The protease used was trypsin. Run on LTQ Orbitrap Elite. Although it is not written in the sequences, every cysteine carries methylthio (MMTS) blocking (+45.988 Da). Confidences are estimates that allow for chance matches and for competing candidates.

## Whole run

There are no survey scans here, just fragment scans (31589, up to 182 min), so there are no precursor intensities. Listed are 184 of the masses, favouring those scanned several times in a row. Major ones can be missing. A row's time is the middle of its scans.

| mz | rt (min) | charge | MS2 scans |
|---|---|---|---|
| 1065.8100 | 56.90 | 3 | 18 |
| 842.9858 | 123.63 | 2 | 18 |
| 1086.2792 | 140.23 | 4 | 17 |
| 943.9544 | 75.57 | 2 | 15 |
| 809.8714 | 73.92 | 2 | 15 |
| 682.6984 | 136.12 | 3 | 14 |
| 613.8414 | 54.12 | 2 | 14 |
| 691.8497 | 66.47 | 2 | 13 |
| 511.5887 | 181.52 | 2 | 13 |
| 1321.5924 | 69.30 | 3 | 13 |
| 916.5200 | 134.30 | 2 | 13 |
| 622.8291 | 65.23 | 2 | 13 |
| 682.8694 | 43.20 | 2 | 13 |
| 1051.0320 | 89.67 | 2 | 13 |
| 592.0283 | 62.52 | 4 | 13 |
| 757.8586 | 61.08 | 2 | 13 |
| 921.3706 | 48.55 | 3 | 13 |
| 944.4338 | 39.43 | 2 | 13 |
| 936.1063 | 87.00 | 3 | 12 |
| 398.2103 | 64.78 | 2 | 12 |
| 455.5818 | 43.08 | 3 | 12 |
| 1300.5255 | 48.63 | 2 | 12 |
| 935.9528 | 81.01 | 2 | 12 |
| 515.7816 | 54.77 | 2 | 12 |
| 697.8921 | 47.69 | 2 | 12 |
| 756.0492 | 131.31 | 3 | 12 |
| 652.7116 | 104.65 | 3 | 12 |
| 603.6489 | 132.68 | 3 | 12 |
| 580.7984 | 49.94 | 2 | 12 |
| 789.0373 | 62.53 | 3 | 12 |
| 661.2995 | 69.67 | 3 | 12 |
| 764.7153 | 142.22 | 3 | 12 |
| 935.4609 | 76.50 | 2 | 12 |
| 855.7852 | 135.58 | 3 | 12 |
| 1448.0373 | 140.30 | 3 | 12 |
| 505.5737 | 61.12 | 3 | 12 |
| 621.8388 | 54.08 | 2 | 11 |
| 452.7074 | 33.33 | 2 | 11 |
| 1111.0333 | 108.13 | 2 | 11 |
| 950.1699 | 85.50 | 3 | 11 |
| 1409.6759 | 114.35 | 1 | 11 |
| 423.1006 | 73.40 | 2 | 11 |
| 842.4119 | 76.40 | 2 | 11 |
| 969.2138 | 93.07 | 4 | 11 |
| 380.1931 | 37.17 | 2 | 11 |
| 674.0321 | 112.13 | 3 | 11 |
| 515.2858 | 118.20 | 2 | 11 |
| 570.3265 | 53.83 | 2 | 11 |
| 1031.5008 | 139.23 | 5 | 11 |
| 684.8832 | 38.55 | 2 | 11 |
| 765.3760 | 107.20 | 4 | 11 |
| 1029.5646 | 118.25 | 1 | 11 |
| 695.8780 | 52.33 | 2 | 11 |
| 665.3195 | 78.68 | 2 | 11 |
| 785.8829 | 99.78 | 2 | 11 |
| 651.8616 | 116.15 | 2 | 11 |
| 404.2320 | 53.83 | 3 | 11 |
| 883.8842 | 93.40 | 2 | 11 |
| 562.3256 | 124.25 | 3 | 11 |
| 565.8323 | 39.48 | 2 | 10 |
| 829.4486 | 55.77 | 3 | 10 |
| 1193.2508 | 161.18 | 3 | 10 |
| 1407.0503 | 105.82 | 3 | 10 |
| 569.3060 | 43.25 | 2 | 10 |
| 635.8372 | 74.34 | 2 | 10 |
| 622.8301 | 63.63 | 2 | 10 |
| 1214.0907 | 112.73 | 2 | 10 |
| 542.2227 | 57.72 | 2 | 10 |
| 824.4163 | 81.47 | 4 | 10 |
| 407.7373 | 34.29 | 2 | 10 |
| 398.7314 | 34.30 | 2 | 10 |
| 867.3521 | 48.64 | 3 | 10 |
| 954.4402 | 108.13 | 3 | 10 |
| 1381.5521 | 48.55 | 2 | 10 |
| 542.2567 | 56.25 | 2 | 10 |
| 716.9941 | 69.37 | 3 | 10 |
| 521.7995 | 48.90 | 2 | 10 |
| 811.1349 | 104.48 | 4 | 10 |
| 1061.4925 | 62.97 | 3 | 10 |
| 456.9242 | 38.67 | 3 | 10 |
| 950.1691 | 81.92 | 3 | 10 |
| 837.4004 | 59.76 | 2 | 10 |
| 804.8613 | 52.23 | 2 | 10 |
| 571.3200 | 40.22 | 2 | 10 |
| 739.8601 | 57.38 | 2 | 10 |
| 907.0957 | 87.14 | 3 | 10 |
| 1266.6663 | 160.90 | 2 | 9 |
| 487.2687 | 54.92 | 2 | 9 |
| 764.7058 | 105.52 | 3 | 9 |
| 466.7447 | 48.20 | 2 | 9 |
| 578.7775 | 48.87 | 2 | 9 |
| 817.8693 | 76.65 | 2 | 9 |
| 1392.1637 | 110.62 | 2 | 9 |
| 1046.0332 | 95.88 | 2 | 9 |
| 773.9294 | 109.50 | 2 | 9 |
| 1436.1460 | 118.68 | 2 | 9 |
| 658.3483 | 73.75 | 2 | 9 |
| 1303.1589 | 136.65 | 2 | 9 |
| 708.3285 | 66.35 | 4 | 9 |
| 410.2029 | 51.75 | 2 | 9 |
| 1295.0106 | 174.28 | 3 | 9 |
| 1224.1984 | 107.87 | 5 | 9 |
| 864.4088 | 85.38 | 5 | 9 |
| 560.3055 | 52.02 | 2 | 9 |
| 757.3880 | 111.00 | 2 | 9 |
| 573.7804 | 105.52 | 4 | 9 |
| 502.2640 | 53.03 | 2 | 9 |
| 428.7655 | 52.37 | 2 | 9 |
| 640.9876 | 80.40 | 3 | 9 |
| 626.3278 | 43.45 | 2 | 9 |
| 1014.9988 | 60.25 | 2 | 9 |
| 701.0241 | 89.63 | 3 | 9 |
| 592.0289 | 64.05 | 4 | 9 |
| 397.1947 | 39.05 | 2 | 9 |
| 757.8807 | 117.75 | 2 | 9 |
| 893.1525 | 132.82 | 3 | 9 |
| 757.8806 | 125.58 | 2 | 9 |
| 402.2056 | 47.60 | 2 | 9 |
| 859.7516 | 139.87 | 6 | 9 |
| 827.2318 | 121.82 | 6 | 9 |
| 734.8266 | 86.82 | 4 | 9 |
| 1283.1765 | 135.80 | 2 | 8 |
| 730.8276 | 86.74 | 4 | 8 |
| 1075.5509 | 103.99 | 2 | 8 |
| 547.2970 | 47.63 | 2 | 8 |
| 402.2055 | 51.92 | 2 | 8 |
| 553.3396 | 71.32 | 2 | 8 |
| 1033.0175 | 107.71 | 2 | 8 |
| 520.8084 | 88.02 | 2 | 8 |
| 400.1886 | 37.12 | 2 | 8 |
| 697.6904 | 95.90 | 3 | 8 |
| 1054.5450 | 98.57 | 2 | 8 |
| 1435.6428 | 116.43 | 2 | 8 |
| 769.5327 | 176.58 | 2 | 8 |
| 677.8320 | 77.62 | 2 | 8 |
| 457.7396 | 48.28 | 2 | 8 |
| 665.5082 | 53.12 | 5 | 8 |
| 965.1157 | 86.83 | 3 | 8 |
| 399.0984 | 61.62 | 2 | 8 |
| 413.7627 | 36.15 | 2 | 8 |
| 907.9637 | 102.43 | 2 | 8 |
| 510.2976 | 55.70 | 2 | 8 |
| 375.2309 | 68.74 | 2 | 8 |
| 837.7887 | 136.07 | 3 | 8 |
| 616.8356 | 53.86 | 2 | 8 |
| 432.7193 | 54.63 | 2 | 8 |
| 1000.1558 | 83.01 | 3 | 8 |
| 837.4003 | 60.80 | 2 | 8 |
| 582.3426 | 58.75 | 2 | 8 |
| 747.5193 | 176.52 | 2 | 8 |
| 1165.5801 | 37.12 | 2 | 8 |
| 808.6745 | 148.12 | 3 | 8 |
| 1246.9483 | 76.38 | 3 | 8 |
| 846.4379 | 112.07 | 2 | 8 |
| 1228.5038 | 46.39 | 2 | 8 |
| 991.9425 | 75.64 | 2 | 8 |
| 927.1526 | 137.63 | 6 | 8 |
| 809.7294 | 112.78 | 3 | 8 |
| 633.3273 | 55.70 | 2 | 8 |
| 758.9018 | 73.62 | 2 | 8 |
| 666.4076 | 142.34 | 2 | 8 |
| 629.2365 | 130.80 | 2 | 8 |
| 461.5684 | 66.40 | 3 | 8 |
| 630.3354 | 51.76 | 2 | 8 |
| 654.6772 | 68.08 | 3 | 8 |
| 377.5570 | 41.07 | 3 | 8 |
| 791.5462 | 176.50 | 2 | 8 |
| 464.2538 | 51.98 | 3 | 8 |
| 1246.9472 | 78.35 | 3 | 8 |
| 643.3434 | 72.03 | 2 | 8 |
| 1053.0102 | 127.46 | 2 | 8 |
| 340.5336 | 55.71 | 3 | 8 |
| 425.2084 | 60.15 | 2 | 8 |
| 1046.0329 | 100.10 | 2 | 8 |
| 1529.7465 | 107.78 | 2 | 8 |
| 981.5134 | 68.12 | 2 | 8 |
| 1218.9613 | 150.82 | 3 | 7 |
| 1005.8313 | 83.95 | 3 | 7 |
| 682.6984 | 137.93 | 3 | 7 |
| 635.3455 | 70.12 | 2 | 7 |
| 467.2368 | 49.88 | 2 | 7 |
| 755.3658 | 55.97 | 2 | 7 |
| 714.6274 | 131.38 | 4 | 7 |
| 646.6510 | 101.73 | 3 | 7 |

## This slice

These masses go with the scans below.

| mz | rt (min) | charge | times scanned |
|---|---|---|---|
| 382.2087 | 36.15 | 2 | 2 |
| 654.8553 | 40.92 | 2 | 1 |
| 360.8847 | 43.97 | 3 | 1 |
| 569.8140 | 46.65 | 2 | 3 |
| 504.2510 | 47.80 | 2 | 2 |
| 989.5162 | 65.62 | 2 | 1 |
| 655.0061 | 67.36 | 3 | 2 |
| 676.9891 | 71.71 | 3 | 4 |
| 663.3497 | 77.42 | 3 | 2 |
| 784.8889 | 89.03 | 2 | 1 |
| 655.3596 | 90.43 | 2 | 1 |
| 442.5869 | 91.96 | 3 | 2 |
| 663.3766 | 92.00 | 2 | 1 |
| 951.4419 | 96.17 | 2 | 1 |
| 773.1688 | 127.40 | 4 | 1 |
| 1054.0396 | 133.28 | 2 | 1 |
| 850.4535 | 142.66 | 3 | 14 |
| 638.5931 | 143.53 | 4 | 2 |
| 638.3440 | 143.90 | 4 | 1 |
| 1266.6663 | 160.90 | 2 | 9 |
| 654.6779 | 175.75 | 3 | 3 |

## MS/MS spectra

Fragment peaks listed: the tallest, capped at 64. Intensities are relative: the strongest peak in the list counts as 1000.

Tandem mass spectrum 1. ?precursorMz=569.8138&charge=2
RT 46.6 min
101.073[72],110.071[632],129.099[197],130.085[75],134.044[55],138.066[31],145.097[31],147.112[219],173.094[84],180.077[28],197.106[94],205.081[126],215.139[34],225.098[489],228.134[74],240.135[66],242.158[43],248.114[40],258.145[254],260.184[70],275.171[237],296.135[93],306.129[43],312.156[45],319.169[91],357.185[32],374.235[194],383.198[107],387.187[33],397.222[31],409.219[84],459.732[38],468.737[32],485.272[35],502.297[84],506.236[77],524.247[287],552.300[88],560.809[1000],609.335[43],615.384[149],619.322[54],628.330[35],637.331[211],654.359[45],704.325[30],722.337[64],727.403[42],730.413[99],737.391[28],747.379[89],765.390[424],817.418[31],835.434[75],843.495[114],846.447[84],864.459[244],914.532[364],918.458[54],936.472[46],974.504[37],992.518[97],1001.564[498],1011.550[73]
Fragment matches: 560.809 is p-H2O 2+, 110.071 is imm. H, 1001.564 is y9, 225.098 is b2, 765.390 is b7, 914.532 is y8, 524.247 is b5, 258.145 is y2-NH3, 864.459 is b8, 275.171 is y2, 147.112 is y1, 637.331 is b6, 615.384 is y5, 843.495 is y7, 383.198 is b7 2+, 730.413 is y6, 992.518 is b9, 197.106 is a2, 296.135 is b3, 319.169 is b6 2+, 747.379 is b7-H2O, 502.297 is y4, 846.447 is b8-H2O, 409.219 is b4, 506.236 is b5-H2O, 130.085 is y1-NH3, 228.134 is QV internal, 619.322 is b6-H2O, 609.335 is a6, 974.504 is b9-H2O, 485.272 is y4-NH3, 387.187 is SALD internal, 737.391 is a7
Top candidate: HSALDIQVQK 60%; else HASLDIQVQK 15%

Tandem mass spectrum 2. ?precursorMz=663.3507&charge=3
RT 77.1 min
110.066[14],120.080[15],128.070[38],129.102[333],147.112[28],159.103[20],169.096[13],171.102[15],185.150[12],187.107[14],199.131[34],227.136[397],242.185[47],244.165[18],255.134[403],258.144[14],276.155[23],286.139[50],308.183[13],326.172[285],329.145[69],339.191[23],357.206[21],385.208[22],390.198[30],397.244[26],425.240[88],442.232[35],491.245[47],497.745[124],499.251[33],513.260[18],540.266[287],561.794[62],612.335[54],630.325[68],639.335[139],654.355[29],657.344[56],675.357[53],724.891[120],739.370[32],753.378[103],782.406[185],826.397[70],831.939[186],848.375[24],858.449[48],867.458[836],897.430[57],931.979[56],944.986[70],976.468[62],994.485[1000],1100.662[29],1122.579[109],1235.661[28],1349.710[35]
Fragment matches: 994.485 is y9, 867.458 is y16 2+, 255.134 is b2, 227.136 is a2, 129.102 is y1-H2O, 540.266 is b5, 326.172 is b3, 831.939 is y15 2+, 782.406 is y14 2+, 639.335 is b6, 497.745 is y9 2+, 724.891 is y13 2+, 1122.579 is y10, 753.378 is b7, 425.240 is b4, 826.397 is y7, 329.145 is DVN internal, 561.794 is y10 2+, 976.468 is y9-H2O, 897.430 is y8, 931.979 is y17 2+, 657.344 is p-H2O 3+, 675.357 is y12 2+, 286.139 is AVD internal, 858.449 is y16-H2O 2+, 242.185 is LK internal, 491.245 is y4, 442.232 is DVNL internal, 1349.710 is y12, 390.198 is y3, 147.112 is y1, 1235.661 is y11, 397.244 is a4, 276.155 is y2, 385.208 is AVDV internal, 120.080 is imm. F, 258.144 is y2-H2O, 169.096 is PA internal
Top candidate: [Delta:H(2)C(2)]-VEAVDVNLKPASTFTNEK 85%

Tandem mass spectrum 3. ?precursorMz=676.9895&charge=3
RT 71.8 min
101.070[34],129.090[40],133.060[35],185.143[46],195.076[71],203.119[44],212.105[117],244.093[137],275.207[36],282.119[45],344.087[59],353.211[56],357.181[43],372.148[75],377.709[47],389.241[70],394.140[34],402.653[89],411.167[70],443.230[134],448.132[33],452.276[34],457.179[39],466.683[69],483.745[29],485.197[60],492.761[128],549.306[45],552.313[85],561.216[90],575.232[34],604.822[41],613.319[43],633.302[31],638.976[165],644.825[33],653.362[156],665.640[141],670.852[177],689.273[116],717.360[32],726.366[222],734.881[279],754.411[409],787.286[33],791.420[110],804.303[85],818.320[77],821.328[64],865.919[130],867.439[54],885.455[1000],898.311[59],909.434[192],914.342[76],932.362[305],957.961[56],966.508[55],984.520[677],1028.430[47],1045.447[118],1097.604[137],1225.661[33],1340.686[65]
Fragment matches: 885.455 is y7, 984.520 is y8, 754.411 is y6, 932.362 is b8, 734.881 is y12 2+, 726.366 is y12-NH3 2+, 909.434 is y15 2+, 670.852 is y11 2+, 638.976 is y16 3+, 653.362 is y5, 1097.604 is y9, 244.093 is QD internal, 443.230 is y7 2+, 865.919 is y14 2+, 492.761 is y8 2+, 1045.447 is b9, 212.105 is b2, 689.273 is b6, 791.420 is y13 2+, 561.216 is b5, 804.303 is b7, 552.313 is y4, 195.076 is b2-NH3, 1340.686 is y11, 957.961 is y16 2+, 966.508 is y8-H2O, 867.439 is y7-H2O, 377.709 is y6 2+, 549.306 is y9 2+, 604.822 is y10-NH3 2+, 275.207 is y2, 575.232 is PSCIQ internal, 101.070 is imm. Q, 448.132 is b4, 1225.661 is y10
Top candidate: NPSCIQDQIVMTTYNKK 99%

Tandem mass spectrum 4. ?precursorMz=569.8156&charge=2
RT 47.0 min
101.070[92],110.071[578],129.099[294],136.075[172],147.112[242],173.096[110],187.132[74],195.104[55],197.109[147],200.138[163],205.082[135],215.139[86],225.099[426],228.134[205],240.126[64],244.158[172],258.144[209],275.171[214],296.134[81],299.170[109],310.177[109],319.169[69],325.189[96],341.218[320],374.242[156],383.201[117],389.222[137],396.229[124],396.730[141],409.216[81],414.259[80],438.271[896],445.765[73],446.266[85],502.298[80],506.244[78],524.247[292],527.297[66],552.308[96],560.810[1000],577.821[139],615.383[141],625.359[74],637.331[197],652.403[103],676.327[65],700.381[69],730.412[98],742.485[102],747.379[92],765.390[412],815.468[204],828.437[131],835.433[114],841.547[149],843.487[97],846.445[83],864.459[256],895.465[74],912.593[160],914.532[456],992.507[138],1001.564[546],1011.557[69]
Fragment matches: 560.810 is p-H2O 2+, 110.071 is imm. H, 1001.564 is y9, 914.532 is y8, 225.099 is b2, 765.390 is b7, 341.218 is IQV internal, 524.247 is b5, 864.459 is b8, 147.112 is y1, 275.171 is y2, 258.144 is y2-NH3, 228.134 is QV internal, 637.331 is b6, 200.138 is QV-CO internal, 374.242 is y3, 615.383 is y5, 992.507 is b9, 383.201 is b7 2+, 730.412 is y6, 843.487 is y7, 747.379 is b7-H2O, 101.070 is imm. Q, 846.445 is b8-H2O, 296.134 is b3, 409.216 is b4, 502.298 is y4, 506.244 is b5-H2O, 319.169 is b6 2+
Top candidate: HSALDIQVQK 40%; else HASLDIQVQK 35%

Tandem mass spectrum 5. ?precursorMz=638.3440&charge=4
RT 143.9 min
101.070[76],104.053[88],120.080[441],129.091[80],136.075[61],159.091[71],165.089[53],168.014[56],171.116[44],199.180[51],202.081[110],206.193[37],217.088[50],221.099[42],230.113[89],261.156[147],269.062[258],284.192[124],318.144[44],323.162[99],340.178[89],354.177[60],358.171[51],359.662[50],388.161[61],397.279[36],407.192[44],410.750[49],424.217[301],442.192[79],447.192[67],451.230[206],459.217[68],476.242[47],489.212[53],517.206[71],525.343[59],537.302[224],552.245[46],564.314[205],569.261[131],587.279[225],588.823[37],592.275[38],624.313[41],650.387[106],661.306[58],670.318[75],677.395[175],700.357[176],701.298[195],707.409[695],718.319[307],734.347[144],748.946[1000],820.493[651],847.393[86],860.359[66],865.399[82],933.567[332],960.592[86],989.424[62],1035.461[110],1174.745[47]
Fragment matches: 748.946 is y13 2+, 707.409 is y6, 820.493 is y7, 120.080 is imm. F, 718.319 is b6, 424.217 is y3, 587.279 is b5, 537.302 is y4, 451.230 is PPQQ internal, 564.314 is PPQQL internal, 701.298 is b6-NH3, 677.395 is PPQQLI internal, 261.156 is y2, 569.261 is b5-H2O, 1035.461 is b9-H2O, 650.387 is y5, 230.113 is b2, 104.053 is imm. M, 442.192 is b4-NH3, 101.070 is a1, 459.217 is b4, 136.075 is imm. Y, 354.177 is PQQ internal, 489.212 is QTQM internal, 358.171 is b3, 410.750 is y7 2+, 407.192 is y3-NH3, 397.279 is LILG internal
Top candidate: QTQTQMFSTPPQQLILGIIYNK at M+1 99%

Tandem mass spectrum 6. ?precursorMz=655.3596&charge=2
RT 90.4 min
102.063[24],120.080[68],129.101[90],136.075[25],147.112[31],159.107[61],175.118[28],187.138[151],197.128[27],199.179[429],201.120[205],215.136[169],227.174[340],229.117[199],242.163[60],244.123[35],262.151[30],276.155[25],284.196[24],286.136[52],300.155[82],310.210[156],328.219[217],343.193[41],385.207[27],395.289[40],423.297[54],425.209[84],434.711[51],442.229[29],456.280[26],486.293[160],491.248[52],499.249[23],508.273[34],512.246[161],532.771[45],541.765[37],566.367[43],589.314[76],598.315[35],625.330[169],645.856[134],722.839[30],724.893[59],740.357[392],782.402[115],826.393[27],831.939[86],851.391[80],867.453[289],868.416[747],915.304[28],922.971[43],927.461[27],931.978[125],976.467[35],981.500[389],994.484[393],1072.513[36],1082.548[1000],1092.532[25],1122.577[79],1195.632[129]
Fragment matches: 1082.548 is y9, 868.416 is y7, 199.179 is a2, 740.357 is y6, 981.500 is y8, 227.174 is b2, 328.219 is b3, 229.117 is DL internal, 625.330 is y5, 512.246 is y4, 310.210 is b3-H2O, 645.856 is p-H2O 2+, 1195.632 is y10, 425.209 is y3, 851.391 is y7-NH3, 589.314 is y10-H2O 2+, 423.297 is b4-H2O, 491.248 is y8 2+, 434.711 is y7 2+, 532.771 is y9-H2O 2+, 598.315 is y10 2+, 262.151 is y2, 175.118 is y1, 456.280 is LTLQ internal, 136.075 is imm. Y
Top candidate: ILTLQDLSYSR at M+1 90%

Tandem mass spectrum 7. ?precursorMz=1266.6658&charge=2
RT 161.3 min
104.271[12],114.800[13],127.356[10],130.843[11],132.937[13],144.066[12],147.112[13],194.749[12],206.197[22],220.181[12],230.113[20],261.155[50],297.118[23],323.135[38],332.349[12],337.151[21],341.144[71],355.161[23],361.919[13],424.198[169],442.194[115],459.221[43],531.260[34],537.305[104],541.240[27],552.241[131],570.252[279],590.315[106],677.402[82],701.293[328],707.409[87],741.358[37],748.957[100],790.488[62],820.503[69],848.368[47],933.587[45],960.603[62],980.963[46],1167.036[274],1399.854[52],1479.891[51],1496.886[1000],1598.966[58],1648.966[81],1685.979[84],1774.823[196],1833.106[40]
Fragment matches: 1496.886 is y13, 701.293 is b6, 570.252 is b5, 552.241 is b5-H2O, 442.194 is b4, 537.305 is y4, 748.957 is y13 2+, 707.409 is y6, 677.402 is PPQQLI internal, 341.144 is b3, 820.503 is y7, 1399.854 is y12, 261.155 is y2, 848.368 is b7, 933.587 is y8, 459.221 is TQTQ internal, 323.135 is b3-H2O, 230.113 is TQ internal, 147.112 is y1
Top candidate: [Gln->pyro-Glu]-QTQTQMFSTPPQQLILGIIYNK 99%

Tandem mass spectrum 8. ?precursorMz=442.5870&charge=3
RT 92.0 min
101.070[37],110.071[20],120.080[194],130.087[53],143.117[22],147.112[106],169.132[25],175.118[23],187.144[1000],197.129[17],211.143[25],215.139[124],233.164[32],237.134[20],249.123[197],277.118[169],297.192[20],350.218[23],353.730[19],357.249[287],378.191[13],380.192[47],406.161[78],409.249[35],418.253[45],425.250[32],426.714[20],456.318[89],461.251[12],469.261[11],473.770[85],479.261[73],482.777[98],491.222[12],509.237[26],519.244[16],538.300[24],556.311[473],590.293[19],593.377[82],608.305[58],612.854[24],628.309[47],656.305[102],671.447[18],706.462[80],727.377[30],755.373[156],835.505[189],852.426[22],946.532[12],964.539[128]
Fragment matches: 187.144 is a2, 556.311 is y9 2+, 357.249 is y3, 249.123 is FE-CO internal, 120.080 is imm. F, 835.505 is y7, 277.118 is FE internal, 964.539 is y8, 215.139 is b2, 147.112 is y1, 482.777 is y8 2+, 456.318 is y4, 473.770 is y8-H2O 2+, 593.377 is y5, 706.462 is y6, 406.161 is FEE internal, 479.261 is ELHV internal, 130.087 is y1-NH3, 380.192 is ELH internal, 418.253 is y7 2+, 409.249 is y7-H2O 2+, 509.237 is EELH internal, 211.143 is PI internal, 612.854 is y10 2+, 350.218 is LHV internal, 852.426 is b7-H2O, 110.071 is imm. H, 237.134 is HV internal, 297.192 is y5 2+, 426.714 is b7-H2O 2+, 353.730 is y6 2+, 197.129 is b2-H2O, 519.244 is IFEE internal, 946.532 is y8-H2O
Top candidate: TIFEELHVPIK 99%

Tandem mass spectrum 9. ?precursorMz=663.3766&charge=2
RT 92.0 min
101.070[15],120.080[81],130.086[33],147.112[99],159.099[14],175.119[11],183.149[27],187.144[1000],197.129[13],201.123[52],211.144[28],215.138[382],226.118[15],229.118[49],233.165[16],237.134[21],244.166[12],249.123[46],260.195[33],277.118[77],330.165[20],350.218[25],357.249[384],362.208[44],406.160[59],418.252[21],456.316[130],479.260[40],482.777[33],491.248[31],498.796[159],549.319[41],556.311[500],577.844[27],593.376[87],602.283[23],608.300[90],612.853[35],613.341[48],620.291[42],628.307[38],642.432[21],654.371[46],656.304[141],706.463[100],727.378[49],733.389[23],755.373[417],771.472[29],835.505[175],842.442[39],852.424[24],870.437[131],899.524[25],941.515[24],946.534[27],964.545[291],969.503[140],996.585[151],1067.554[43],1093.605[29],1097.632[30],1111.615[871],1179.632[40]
The same neutral mass as scan 8, in a different charge state and at about the same time. Recurring here: that scan's y5, y6, y7, y7 2+, y8, y8 2+, y9 2+ and y10 2+.
Fragment matches: 187.144 is a2, 1111.615 is y9, 556.311 is y9 2+, 357.249 is y3, 215.138 is b2, 964.545 is y8, 835.505 is y7, 969.503 is b8, 870.437 is b7, 456.316 is y4, 706.463 is y6, 147.112 is y1, 593.376 is y5, 120.080 is imm. F, 277.118 is FE internal, 406.160 is FEE internal, 654.371 is p-H2O 2+, 249.123 is FE-CO internal, 362.208 is b3, 620.291 is b5, 1179.632 is b10, 479.260 is ELHV internal, 842.442 is a7, 612.853 is y10 2+, 130.086 is y1-NH3, 482.777 is y8 2+, 260.195 is y2, 491.248 is b4, 1093.605 is y9-H2O, 211.144 is PI internal, 946.534 is y8-H2O, 183.149 is PI-CO internal, 350.218 is LHV internal, 852.424 is b7-H2O, 602.283 is b5-H2O, 418.252 is y7 2+, 237.134 is HV internal, 197.129 is b2-H2O
Top candidate: TIFEELHVPIK 99%

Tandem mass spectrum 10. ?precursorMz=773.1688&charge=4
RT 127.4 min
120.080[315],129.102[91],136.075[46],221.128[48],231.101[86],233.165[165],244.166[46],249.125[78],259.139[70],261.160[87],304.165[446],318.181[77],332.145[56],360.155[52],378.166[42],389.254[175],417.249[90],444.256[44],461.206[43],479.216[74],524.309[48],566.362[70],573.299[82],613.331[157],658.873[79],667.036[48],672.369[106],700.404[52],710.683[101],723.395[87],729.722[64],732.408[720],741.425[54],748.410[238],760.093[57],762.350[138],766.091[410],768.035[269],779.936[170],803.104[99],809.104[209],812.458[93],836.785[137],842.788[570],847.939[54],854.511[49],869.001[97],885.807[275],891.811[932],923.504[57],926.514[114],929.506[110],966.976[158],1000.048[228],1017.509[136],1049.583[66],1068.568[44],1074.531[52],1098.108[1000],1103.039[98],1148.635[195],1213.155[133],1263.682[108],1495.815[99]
Fragment matches: no ion series assigned
Top candidate: no peptide assigned

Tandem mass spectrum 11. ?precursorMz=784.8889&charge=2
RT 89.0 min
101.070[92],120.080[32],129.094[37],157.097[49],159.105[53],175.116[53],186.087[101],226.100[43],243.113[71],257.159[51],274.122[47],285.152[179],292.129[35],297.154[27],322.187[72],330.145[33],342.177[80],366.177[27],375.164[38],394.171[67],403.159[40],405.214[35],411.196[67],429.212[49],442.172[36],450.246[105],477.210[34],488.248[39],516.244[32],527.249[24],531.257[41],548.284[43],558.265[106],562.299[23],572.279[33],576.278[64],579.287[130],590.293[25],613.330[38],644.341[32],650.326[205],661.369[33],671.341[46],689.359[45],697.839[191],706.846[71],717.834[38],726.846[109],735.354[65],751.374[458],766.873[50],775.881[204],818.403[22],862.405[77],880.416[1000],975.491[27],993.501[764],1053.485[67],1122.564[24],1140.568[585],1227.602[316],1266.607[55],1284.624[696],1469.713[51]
Fragment matches: no ion series assigned
Top candidate: not identified

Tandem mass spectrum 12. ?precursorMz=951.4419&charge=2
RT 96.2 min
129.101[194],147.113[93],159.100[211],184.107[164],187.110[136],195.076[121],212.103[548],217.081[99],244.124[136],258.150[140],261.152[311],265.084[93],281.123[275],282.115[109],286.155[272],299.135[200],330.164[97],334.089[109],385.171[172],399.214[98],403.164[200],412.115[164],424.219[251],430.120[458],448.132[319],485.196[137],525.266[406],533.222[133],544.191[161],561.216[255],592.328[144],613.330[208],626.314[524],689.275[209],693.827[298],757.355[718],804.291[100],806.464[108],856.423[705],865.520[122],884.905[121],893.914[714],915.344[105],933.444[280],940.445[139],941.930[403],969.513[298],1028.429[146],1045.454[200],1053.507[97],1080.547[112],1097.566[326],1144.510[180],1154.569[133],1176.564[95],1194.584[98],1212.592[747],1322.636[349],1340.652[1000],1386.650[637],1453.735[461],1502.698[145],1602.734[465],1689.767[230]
Fragment matches: no ion series assigned
Top candidate: unidentified
Seems to contain ions of: NPSCIQDQIVMTTYNK (2+, m/z 950.94): 147.113 is y1, 212.103 is b2, 299.135 is b3, 424.219 is y3, 448.132 is b4, 525.266 is y4, 561.216 is b5, 626.314 is y5, 689.275 is b6, 757.355 is y6, 856.423 is y7, 969.513 is y8, 1097.566 is y9, 1144.510 is b10, 1212.592 is y10, 1340.652 is y11, 1453.735 is y12, 1602.734 is y13, 1689.767 is y14

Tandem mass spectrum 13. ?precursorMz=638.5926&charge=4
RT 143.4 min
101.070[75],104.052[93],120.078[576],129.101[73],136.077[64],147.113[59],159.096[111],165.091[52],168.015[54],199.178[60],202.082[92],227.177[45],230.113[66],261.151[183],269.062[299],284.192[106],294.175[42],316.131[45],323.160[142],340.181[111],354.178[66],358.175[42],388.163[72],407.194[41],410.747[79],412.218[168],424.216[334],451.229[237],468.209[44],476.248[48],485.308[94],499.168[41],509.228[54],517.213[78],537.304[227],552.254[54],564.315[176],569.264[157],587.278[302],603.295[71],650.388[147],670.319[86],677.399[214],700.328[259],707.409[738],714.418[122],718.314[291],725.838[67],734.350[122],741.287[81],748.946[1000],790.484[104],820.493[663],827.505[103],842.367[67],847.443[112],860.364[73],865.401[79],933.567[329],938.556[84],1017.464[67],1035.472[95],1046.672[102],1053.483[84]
Fragment matches: 748.946 is y13 2+, 707.409 is y6, 820.493 is y7, 120.078 is imm. F, 424.216 is y3, 933.567 is y8, 587.278 is b5, 718.314 is b6, 451.229 is PPQQ internal, 537.304 is y4, 677.399 is PPQQLI internal, 261.151 is y2, 564.315 is PPQQL internal, 569.264 is b5-H2O, 650.388 is y5, 1046.672 is y9, 1035.472 is b9-H2O, 104.052 is imm. M, 1053.483 is b9, 410.747 is y7 2+, 865.401 is b7, 101.070 is a1, 129.101 is y1-H2O, 354.178 is PQQ internal, 230.113 is b2, 136.077 is imm. Y, 147.113 is y1, 227.177 is LI internal, 358.175 is b3, 407.194 is y3-NH3
Top candidate: QTQTQMFSTPPQQLILGIIYNK at M+2 99%

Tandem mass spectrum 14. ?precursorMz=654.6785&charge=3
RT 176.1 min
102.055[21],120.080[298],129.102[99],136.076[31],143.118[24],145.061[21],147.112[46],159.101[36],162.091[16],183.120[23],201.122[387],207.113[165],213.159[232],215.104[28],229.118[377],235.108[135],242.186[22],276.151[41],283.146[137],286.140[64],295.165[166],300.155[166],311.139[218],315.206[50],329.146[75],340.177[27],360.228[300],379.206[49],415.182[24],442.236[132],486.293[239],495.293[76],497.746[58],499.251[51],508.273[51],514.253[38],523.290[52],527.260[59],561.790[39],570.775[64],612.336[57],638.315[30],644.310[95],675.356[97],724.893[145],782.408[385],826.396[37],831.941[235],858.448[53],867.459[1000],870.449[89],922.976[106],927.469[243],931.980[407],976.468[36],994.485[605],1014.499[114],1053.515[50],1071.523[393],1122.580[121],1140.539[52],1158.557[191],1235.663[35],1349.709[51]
Compared with scan 2, the neutral mass is about 26.02 Da lighter. The peaks in common include that scan's y11, y12, y12 2+, y13 2+, y14 2+, y15 2+, y16 2+ and y17 2+. Moved by the same mass: scan 2's b2 to 229.118, b3 to 300.155, b5 to 514.253.
Fragment matches: 867.459 is y16 2+, 994.485 is y9, 931.980 is y17 2+, 201.122 is a2, 782.408 is y14 2+, 229.118 is b2, 120.080 is imm. F, 831.941 is y15 2+, 300.155 is b3, 724.893 is y13 2+, 1122.580 is y10, 922.976 is y17-H2O 2+, 129.102 is y1-H2O, 675.356 is y12 2+, 329.146 is DVN internal, 286.140 is AVD internal, 497.746 is y9 2+, 612.336 is b12 2+, 858.448 is y16-H2O 2+, 1349.709 is y12, 147.112 is y1, 561.790 is y10 2+, 514.253 is b5, 826.396 is y7, 976.468 is y9-H2O, 1235.663 is y11, 638.315 is y5, 215.104 is VD internal, 415.182 is EAVD internal, 242.186 is LK internal, 102.055 is imm. E
Top candidate: VEAVDVNLKPASTFTNEK 99%

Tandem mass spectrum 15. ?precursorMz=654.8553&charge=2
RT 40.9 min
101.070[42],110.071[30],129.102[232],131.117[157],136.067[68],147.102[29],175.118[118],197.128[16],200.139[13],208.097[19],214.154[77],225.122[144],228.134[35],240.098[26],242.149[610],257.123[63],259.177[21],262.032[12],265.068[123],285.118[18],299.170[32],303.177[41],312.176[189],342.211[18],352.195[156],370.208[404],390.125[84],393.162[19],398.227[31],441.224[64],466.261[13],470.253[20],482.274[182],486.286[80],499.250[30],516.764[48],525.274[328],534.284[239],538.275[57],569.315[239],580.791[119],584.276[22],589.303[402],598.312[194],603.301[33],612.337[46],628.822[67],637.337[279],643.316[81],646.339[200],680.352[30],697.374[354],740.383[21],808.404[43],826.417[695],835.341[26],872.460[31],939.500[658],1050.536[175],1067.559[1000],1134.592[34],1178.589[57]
Fragment matches: 1067.559 is y9, 826.417 is y7, 939.500 is y8, 242.149 is b2, 370.208 is b3, 589.303 is y10-H2O 2+, 697.374 is y6, 525.274 is y9-H2O 2+, 569.315 is y5, 534.284 is y9 2+, 646.339 is p-NH3 2+, 598.312 is y10 2+, 312.176 is y2, 1050.536 is y9-NH3, 352.195 is b3-H2O, 225.122 is b2-NH3, 175.118 is y1, 214.154 is a2, 257.123 is QQ internal, 1178.589 is y10-NH3, 612.337 is b5, 808.404 is y7-H2O, 101.070 is imm. Q, 1134.592 is b10, 499.250 is QQLE internal, 110.071 is imm. H, 680.352 is y6-NH3, 470.253 is y8 2+, 342.211 is a3, 466.261 is b4-NH3
Top candidate: LQQLEQSGIHR 99%

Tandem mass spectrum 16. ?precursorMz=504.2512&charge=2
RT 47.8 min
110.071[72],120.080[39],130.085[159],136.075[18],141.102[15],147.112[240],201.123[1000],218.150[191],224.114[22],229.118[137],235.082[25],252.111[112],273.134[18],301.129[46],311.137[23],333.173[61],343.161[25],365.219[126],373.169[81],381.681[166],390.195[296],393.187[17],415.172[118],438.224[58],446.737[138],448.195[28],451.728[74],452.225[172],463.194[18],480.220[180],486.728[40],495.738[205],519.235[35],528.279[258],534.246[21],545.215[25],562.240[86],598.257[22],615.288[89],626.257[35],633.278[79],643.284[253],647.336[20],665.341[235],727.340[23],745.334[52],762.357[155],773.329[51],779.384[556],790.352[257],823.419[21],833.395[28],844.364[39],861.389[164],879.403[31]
Fragment matches: 201.123 is a2, 779.384 is y6, 390.195 is y6 2+, 528.279 is y4, 790.352 is b6, 643.284 is b5, 147.112 is y1, 665.341 is y5, 495.738 is p-NH3 2+, 218.150 is y2, 480.220 is b4, 452.225 is a4, 381.681 is y6-NH3 2+, 861.389 is b7, 130.085 is y1-NH3, 762.357 is y6-NH3, 446.737 is y7 2+, 229.118 is b2, 365.219 is y3, 415.172 is NHY internal, 252.111 is NH internal, 615.288 is a5, 562.240 is NHYF internal, 110.071 is imm. H, 333.173 is y5 2+, 438.224 is y7-NH3 2+, 773.329 is b6-NH3, 301.129 is HY internal, 844.364 is b7-NH3, 120.080 is imm. F, 519.235 is HYFA internal, 626.257 is b5-NH3, 448.195 is HYF internal, 833.395 is a7, 343.161 is b3, 311.137 is YF internal, 224.114 is NH-CO internal, 463.194 is b4-NH3, 136.075 is imm. Y, 273.134 is HY-CO internal
Top candidate: DINHYFAK 99%

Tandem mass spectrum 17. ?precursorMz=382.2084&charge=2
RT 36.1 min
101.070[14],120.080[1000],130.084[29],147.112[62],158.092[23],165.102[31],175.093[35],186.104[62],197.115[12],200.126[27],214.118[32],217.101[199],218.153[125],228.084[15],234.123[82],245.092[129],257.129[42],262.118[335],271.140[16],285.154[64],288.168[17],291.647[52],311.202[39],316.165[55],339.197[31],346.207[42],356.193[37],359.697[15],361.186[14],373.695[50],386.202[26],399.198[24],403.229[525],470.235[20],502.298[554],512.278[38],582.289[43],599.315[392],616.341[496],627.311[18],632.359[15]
Fragment matches: 120.080 is imm. F, 502.298 is y5, 403.229 is y4, 616.341 is y6, 599.315 is y6-NH3, 262.118 is b2, 245.092 is b2-NH3, 218.153 is y2, 234.123 is a2, 285.154 is VGQ internal, 147.112 is y1, 373.695 is p-NH3 2+, 346.207 is y3, 356.193 is VGQA internal, 214.118 is NV internal, 130.084 is y1-NH3, 386.202 is y4-NH3, 399.198 is NVGQ internal, 271.140 is NVG internal, 101.070 is imm. Q, 361.186 is b3
Top candidate: FNVGQAK 99%

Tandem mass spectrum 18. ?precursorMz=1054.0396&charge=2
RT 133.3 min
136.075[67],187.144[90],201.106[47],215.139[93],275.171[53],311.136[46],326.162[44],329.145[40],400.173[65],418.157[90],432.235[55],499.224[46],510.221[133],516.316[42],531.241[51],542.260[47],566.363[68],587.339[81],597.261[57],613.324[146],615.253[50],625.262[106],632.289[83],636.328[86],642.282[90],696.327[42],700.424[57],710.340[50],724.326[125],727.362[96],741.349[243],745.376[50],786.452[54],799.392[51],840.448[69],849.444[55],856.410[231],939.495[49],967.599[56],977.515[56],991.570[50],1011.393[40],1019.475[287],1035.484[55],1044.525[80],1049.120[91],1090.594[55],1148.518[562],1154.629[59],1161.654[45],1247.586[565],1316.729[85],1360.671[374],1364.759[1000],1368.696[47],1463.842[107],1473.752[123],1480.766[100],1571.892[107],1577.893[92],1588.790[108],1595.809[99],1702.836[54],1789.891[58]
Fragment matches: 1247.586 is y10, 1148.518 is y9, 1360.671 is y11, 1019.475 is y8, 856.410 is y7, 613.324 is b6-H2O, 1473.752 is y12, 1588.790 is y13, 215.139 is b2, 187.144 is a2, 636.328 is y5, 136.075 is imm. Y, 432.235 is y3, 799.392 is y6
Top candidate: TLTSIDLIVEYGYGFWAR at M+3 90%

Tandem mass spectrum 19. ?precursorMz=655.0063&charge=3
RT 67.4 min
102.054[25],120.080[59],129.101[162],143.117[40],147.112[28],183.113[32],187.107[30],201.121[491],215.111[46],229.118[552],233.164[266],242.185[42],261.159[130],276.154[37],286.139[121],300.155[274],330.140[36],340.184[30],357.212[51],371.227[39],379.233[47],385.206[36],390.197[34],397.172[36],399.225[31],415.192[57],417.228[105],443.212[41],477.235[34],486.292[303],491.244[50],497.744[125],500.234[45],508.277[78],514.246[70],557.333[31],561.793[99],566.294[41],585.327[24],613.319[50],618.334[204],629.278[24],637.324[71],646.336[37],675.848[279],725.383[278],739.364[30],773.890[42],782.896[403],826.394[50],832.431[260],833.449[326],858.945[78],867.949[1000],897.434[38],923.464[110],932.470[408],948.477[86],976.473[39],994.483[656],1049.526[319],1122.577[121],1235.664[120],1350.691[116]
Compared with scan 14, this peptide measures about 0.98 Da heavier. The peaks in common include scan 14's b5, y1, y7, y9, y9 2+, y10, y10 2+ and y11. Moved by the same mass, divided by the ion's charge: that scan's y12 to 1350.691, y12 2+ to 675.848, y13 2+ to 725.383, y14 2+ to 782.896, y15 2+ to 832.431.
Fragment matches: 867.949 is y16 2+, 994.483 is y9, 229.118 is b2, 201.121 is a2, 932.470 is y17 2+, 782.896 is y14 2+, 675.848 is y12 2+, 725.383 is y13 2+, 300.155 is b3, 832.431 is y15 2+, 618.334 is y11 2+, 129.101 is y1-H2O, 497.744 is y9 2+, 286.139 is AVD internal, 1122.577 is y10, 1235.664 is y11, 1350.691 is y12, 923.464 is y17-H2O 2+, 561.793 is y10 2+, 858.945 is y16-H2O 2+, 514.246 is b5, 120.080 is imm. F, 357.212 is N[Deamidated]LK internal, 826.394 is y7, 613.319 is b6, 491.244 is y4, 773.890 is y14-H2O 2+, 242.185 is LK internal, 443.212 is DVN[Deamidated]L internal, 371.227 is a4, 976.473 is y9-H2O, 897.434 is y8, 276.154 is y2, 385.206 is AVDV internal, 390.197 is y3, 399.225 is b4, 739.364 is y6, 147.112 is y1, 102.054 is imm. E, 585.327 is a6
Top candidate: VEAVDVN[Deamidated]LKPASTFTNEK 99%

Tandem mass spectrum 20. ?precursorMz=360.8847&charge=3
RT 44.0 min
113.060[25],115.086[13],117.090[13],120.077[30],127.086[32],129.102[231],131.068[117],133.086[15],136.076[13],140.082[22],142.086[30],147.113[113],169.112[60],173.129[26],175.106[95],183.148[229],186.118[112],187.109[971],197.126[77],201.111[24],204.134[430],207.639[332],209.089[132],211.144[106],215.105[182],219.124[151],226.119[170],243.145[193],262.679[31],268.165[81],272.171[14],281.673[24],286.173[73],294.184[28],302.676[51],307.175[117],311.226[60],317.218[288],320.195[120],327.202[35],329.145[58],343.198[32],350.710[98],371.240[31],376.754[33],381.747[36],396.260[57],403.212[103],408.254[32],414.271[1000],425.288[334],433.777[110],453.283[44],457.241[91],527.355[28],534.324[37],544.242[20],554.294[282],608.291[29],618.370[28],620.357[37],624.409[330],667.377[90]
Fragment matches: 414.271 is y4, 187.109 is a2, 204.134 is y2, 207.639 is y4 2+, 624.409 is y6, 317.218 is y3, 554.294 is b5, 129.102 is y1-H2O, 183.148 is PI-CO internal, 243.145 is NK internal, 215.105 is b2, 147.113 is y1, 433.777 is y8 2+, 211.144 is PI internal, 457.241 is b4, 667.377 is b6, 268.165 is PLG internal, 329.145 is b3, 396.260 is y4-H2O, 453.283 is NKPI internal, 376.754 is y7 2+, 527.355 is y5
Top candidate: DVNKPIPLGK 99%

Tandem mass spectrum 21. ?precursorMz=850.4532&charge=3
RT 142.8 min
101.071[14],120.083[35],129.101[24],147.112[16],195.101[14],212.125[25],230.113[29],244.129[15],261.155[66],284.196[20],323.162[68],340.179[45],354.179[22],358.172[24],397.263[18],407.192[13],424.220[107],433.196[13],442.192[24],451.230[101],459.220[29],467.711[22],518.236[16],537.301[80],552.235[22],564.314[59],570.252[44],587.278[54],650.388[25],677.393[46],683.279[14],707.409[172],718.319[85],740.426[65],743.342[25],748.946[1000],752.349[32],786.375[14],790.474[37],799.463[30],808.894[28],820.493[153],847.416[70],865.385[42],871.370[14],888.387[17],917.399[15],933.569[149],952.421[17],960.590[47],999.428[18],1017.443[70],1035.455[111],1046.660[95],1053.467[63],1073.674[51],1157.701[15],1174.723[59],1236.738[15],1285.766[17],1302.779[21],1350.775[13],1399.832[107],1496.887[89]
Against scan 7, the neutral mass is about 17.02 Da heavier. Recurring here: that scan's y2, y4, y6, y7, y8, y12, y13 and y13 2+. Moved by the same mass: that scan's b3 to 358.172, b4 to 459.220, b5 to 587.278, b6 to 718.319, b7 to 865.385.
Fragment matches: 748.946 is y13 2+, 707.409 is y6, 820.493 is y7, 933.569 is y8, 1035.455 is b9-H2O, 1399.832 is y12, 424.220 is y3, 451.230 is PPQQ internal, 1046.660 is y9, 1496.887 is y13, 718.319 is b6, 537.301 is y4, 261.155 is y2, 740.426 is y13-NH3 2+, 1053.467 is b9, 564.314 is PPQQL internal, 1174.723 is y10, 587.278 is b5, 677.393 is PPQQLI internal, 570.252 is b5-NH3, 865.385 is b7, 120.083 is imm. F, 799.463 is y14 2+, 230.113 is b2, 459.220 is b4, 650.388 is y5, 129.101 is y1-H2O, 442.192 is b4-NH3, 358.172 is b3, 354.179 is PQQ internal, 1302.779 is y11, 284.196 is ILG internal, 952.421 is b8, 147.112 is y1, 1157.701 is y10-NH3, 244.129 is y2-NH3, 101.071 is a1, 407.192 is y3-NH3
Top candidate: QTQTQMFSTPPQQLILGIIYNK 99%

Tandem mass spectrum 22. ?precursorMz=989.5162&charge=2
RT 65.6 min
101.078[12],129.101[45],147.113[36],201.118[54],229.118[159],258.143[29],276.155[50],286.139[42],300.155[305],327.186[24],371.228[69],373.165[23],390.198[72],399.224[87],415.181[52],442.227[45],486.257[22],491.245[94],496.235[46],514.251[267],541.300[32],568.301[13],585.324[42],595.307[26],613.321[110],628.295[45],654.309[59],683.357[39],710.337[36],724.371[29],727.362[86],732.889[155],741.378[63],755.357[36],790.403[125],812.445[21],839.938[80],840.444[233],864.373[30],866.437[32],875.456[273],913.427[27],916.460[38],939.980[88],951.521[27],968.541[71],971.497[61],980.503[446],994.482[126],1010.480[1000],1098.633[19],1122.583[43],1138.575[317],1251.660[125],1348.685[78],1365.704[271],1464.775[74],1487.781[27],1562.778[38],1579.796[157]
Fragment matches: no ion series assigned
Top candidate: unknown

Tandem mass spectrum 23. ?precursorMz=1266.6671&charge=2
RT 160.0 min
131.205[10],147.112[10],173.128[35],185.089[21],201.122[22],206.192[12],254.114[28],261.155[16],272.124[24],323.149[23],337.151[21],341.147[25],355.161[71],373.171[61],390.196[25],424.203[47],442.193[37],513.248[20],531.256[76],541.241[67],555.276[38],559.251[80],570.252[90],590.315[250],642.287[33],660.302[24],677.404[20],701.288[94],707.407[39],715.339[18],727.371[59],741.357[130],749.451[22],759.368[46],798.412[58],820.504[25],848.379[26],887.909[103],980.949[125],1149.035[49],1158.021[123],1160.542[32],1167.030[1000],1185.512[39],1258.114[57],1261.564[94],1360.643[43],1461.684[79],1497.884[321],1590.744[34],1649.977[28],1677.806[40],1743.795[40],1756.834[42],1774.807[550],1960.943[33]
Fragment matches: 701.288 is b6-NH3, 570.252 is b5-NH3, 707.407 is y6, 442.193 is b4-NH3, 341.147 is b3-NH3, 820.504 is y7, 261.155 is y2, 147.112 is y1
Top candidate: QTQTQMFSTPPQQ[Ammonia-loss]LILGIIYNK 10%; else QTQTQMFSTPPQ[Ammonia-loss]QLILGIIYNK 10%; else QTQTQ[Ammonia-loss]MFSTPPQQLILGIIYNK 5%; else Q[Ammonia-loss]TQTQMFSTPPQQLILGIIYNK 5%

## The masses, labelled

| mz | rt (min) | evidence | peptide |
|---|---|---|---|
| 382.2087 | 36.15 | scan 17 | FNVGQAK |
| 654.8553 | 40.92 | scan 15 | LQQLEQSGIHR |
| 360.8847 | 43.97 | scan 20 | DVNKPIPLGK |
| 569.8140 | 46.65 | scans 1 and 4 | HSALDIQVQK (uncertain) |
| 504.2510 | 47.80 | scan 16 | DINHYFAK |
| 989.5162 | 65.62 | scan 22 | no label |
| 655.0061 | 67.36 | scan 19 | VEAVDVN[Deamidated]LKPASTFTNEK |
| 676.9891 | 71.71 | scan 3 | NPSCIQDQIVMTTYNKK |
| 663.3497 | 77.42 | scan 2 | [Delta:H(2)C(2)]-VEAVDVNLKPASTFTNEK |
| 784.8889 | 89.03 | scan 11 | no label |
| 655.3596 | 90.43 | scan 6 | ILTLQDLSYSR at M+1 |
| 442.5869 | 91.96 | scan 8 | TIFEELHVPIK |
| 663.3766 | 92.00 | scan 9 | TIFEELHVPIK |
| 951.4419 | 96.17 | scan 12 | no label |
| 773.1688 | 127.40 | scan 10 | no label |
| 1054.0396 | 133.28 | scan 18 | TLTSIDLIVEYGYGFWAR at M+3 |
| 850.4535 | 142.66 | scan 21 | QTQTQMFSTPPQQLILGIIYNK |
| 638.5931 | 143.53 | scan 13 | QTQTQMFSTPPQQLILGIIYNK at M+2 |
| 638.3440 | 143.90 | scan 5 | QTQTQMFSTPPQQLILGIIYNK at M+1 |
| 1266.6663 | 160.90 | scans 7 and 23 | [Gln->pyro-Glu]-QTQTQMFSTPPQQLILGIIYNK |
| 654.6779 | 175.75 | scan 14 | VEAVDVNLKPASTFTNEK |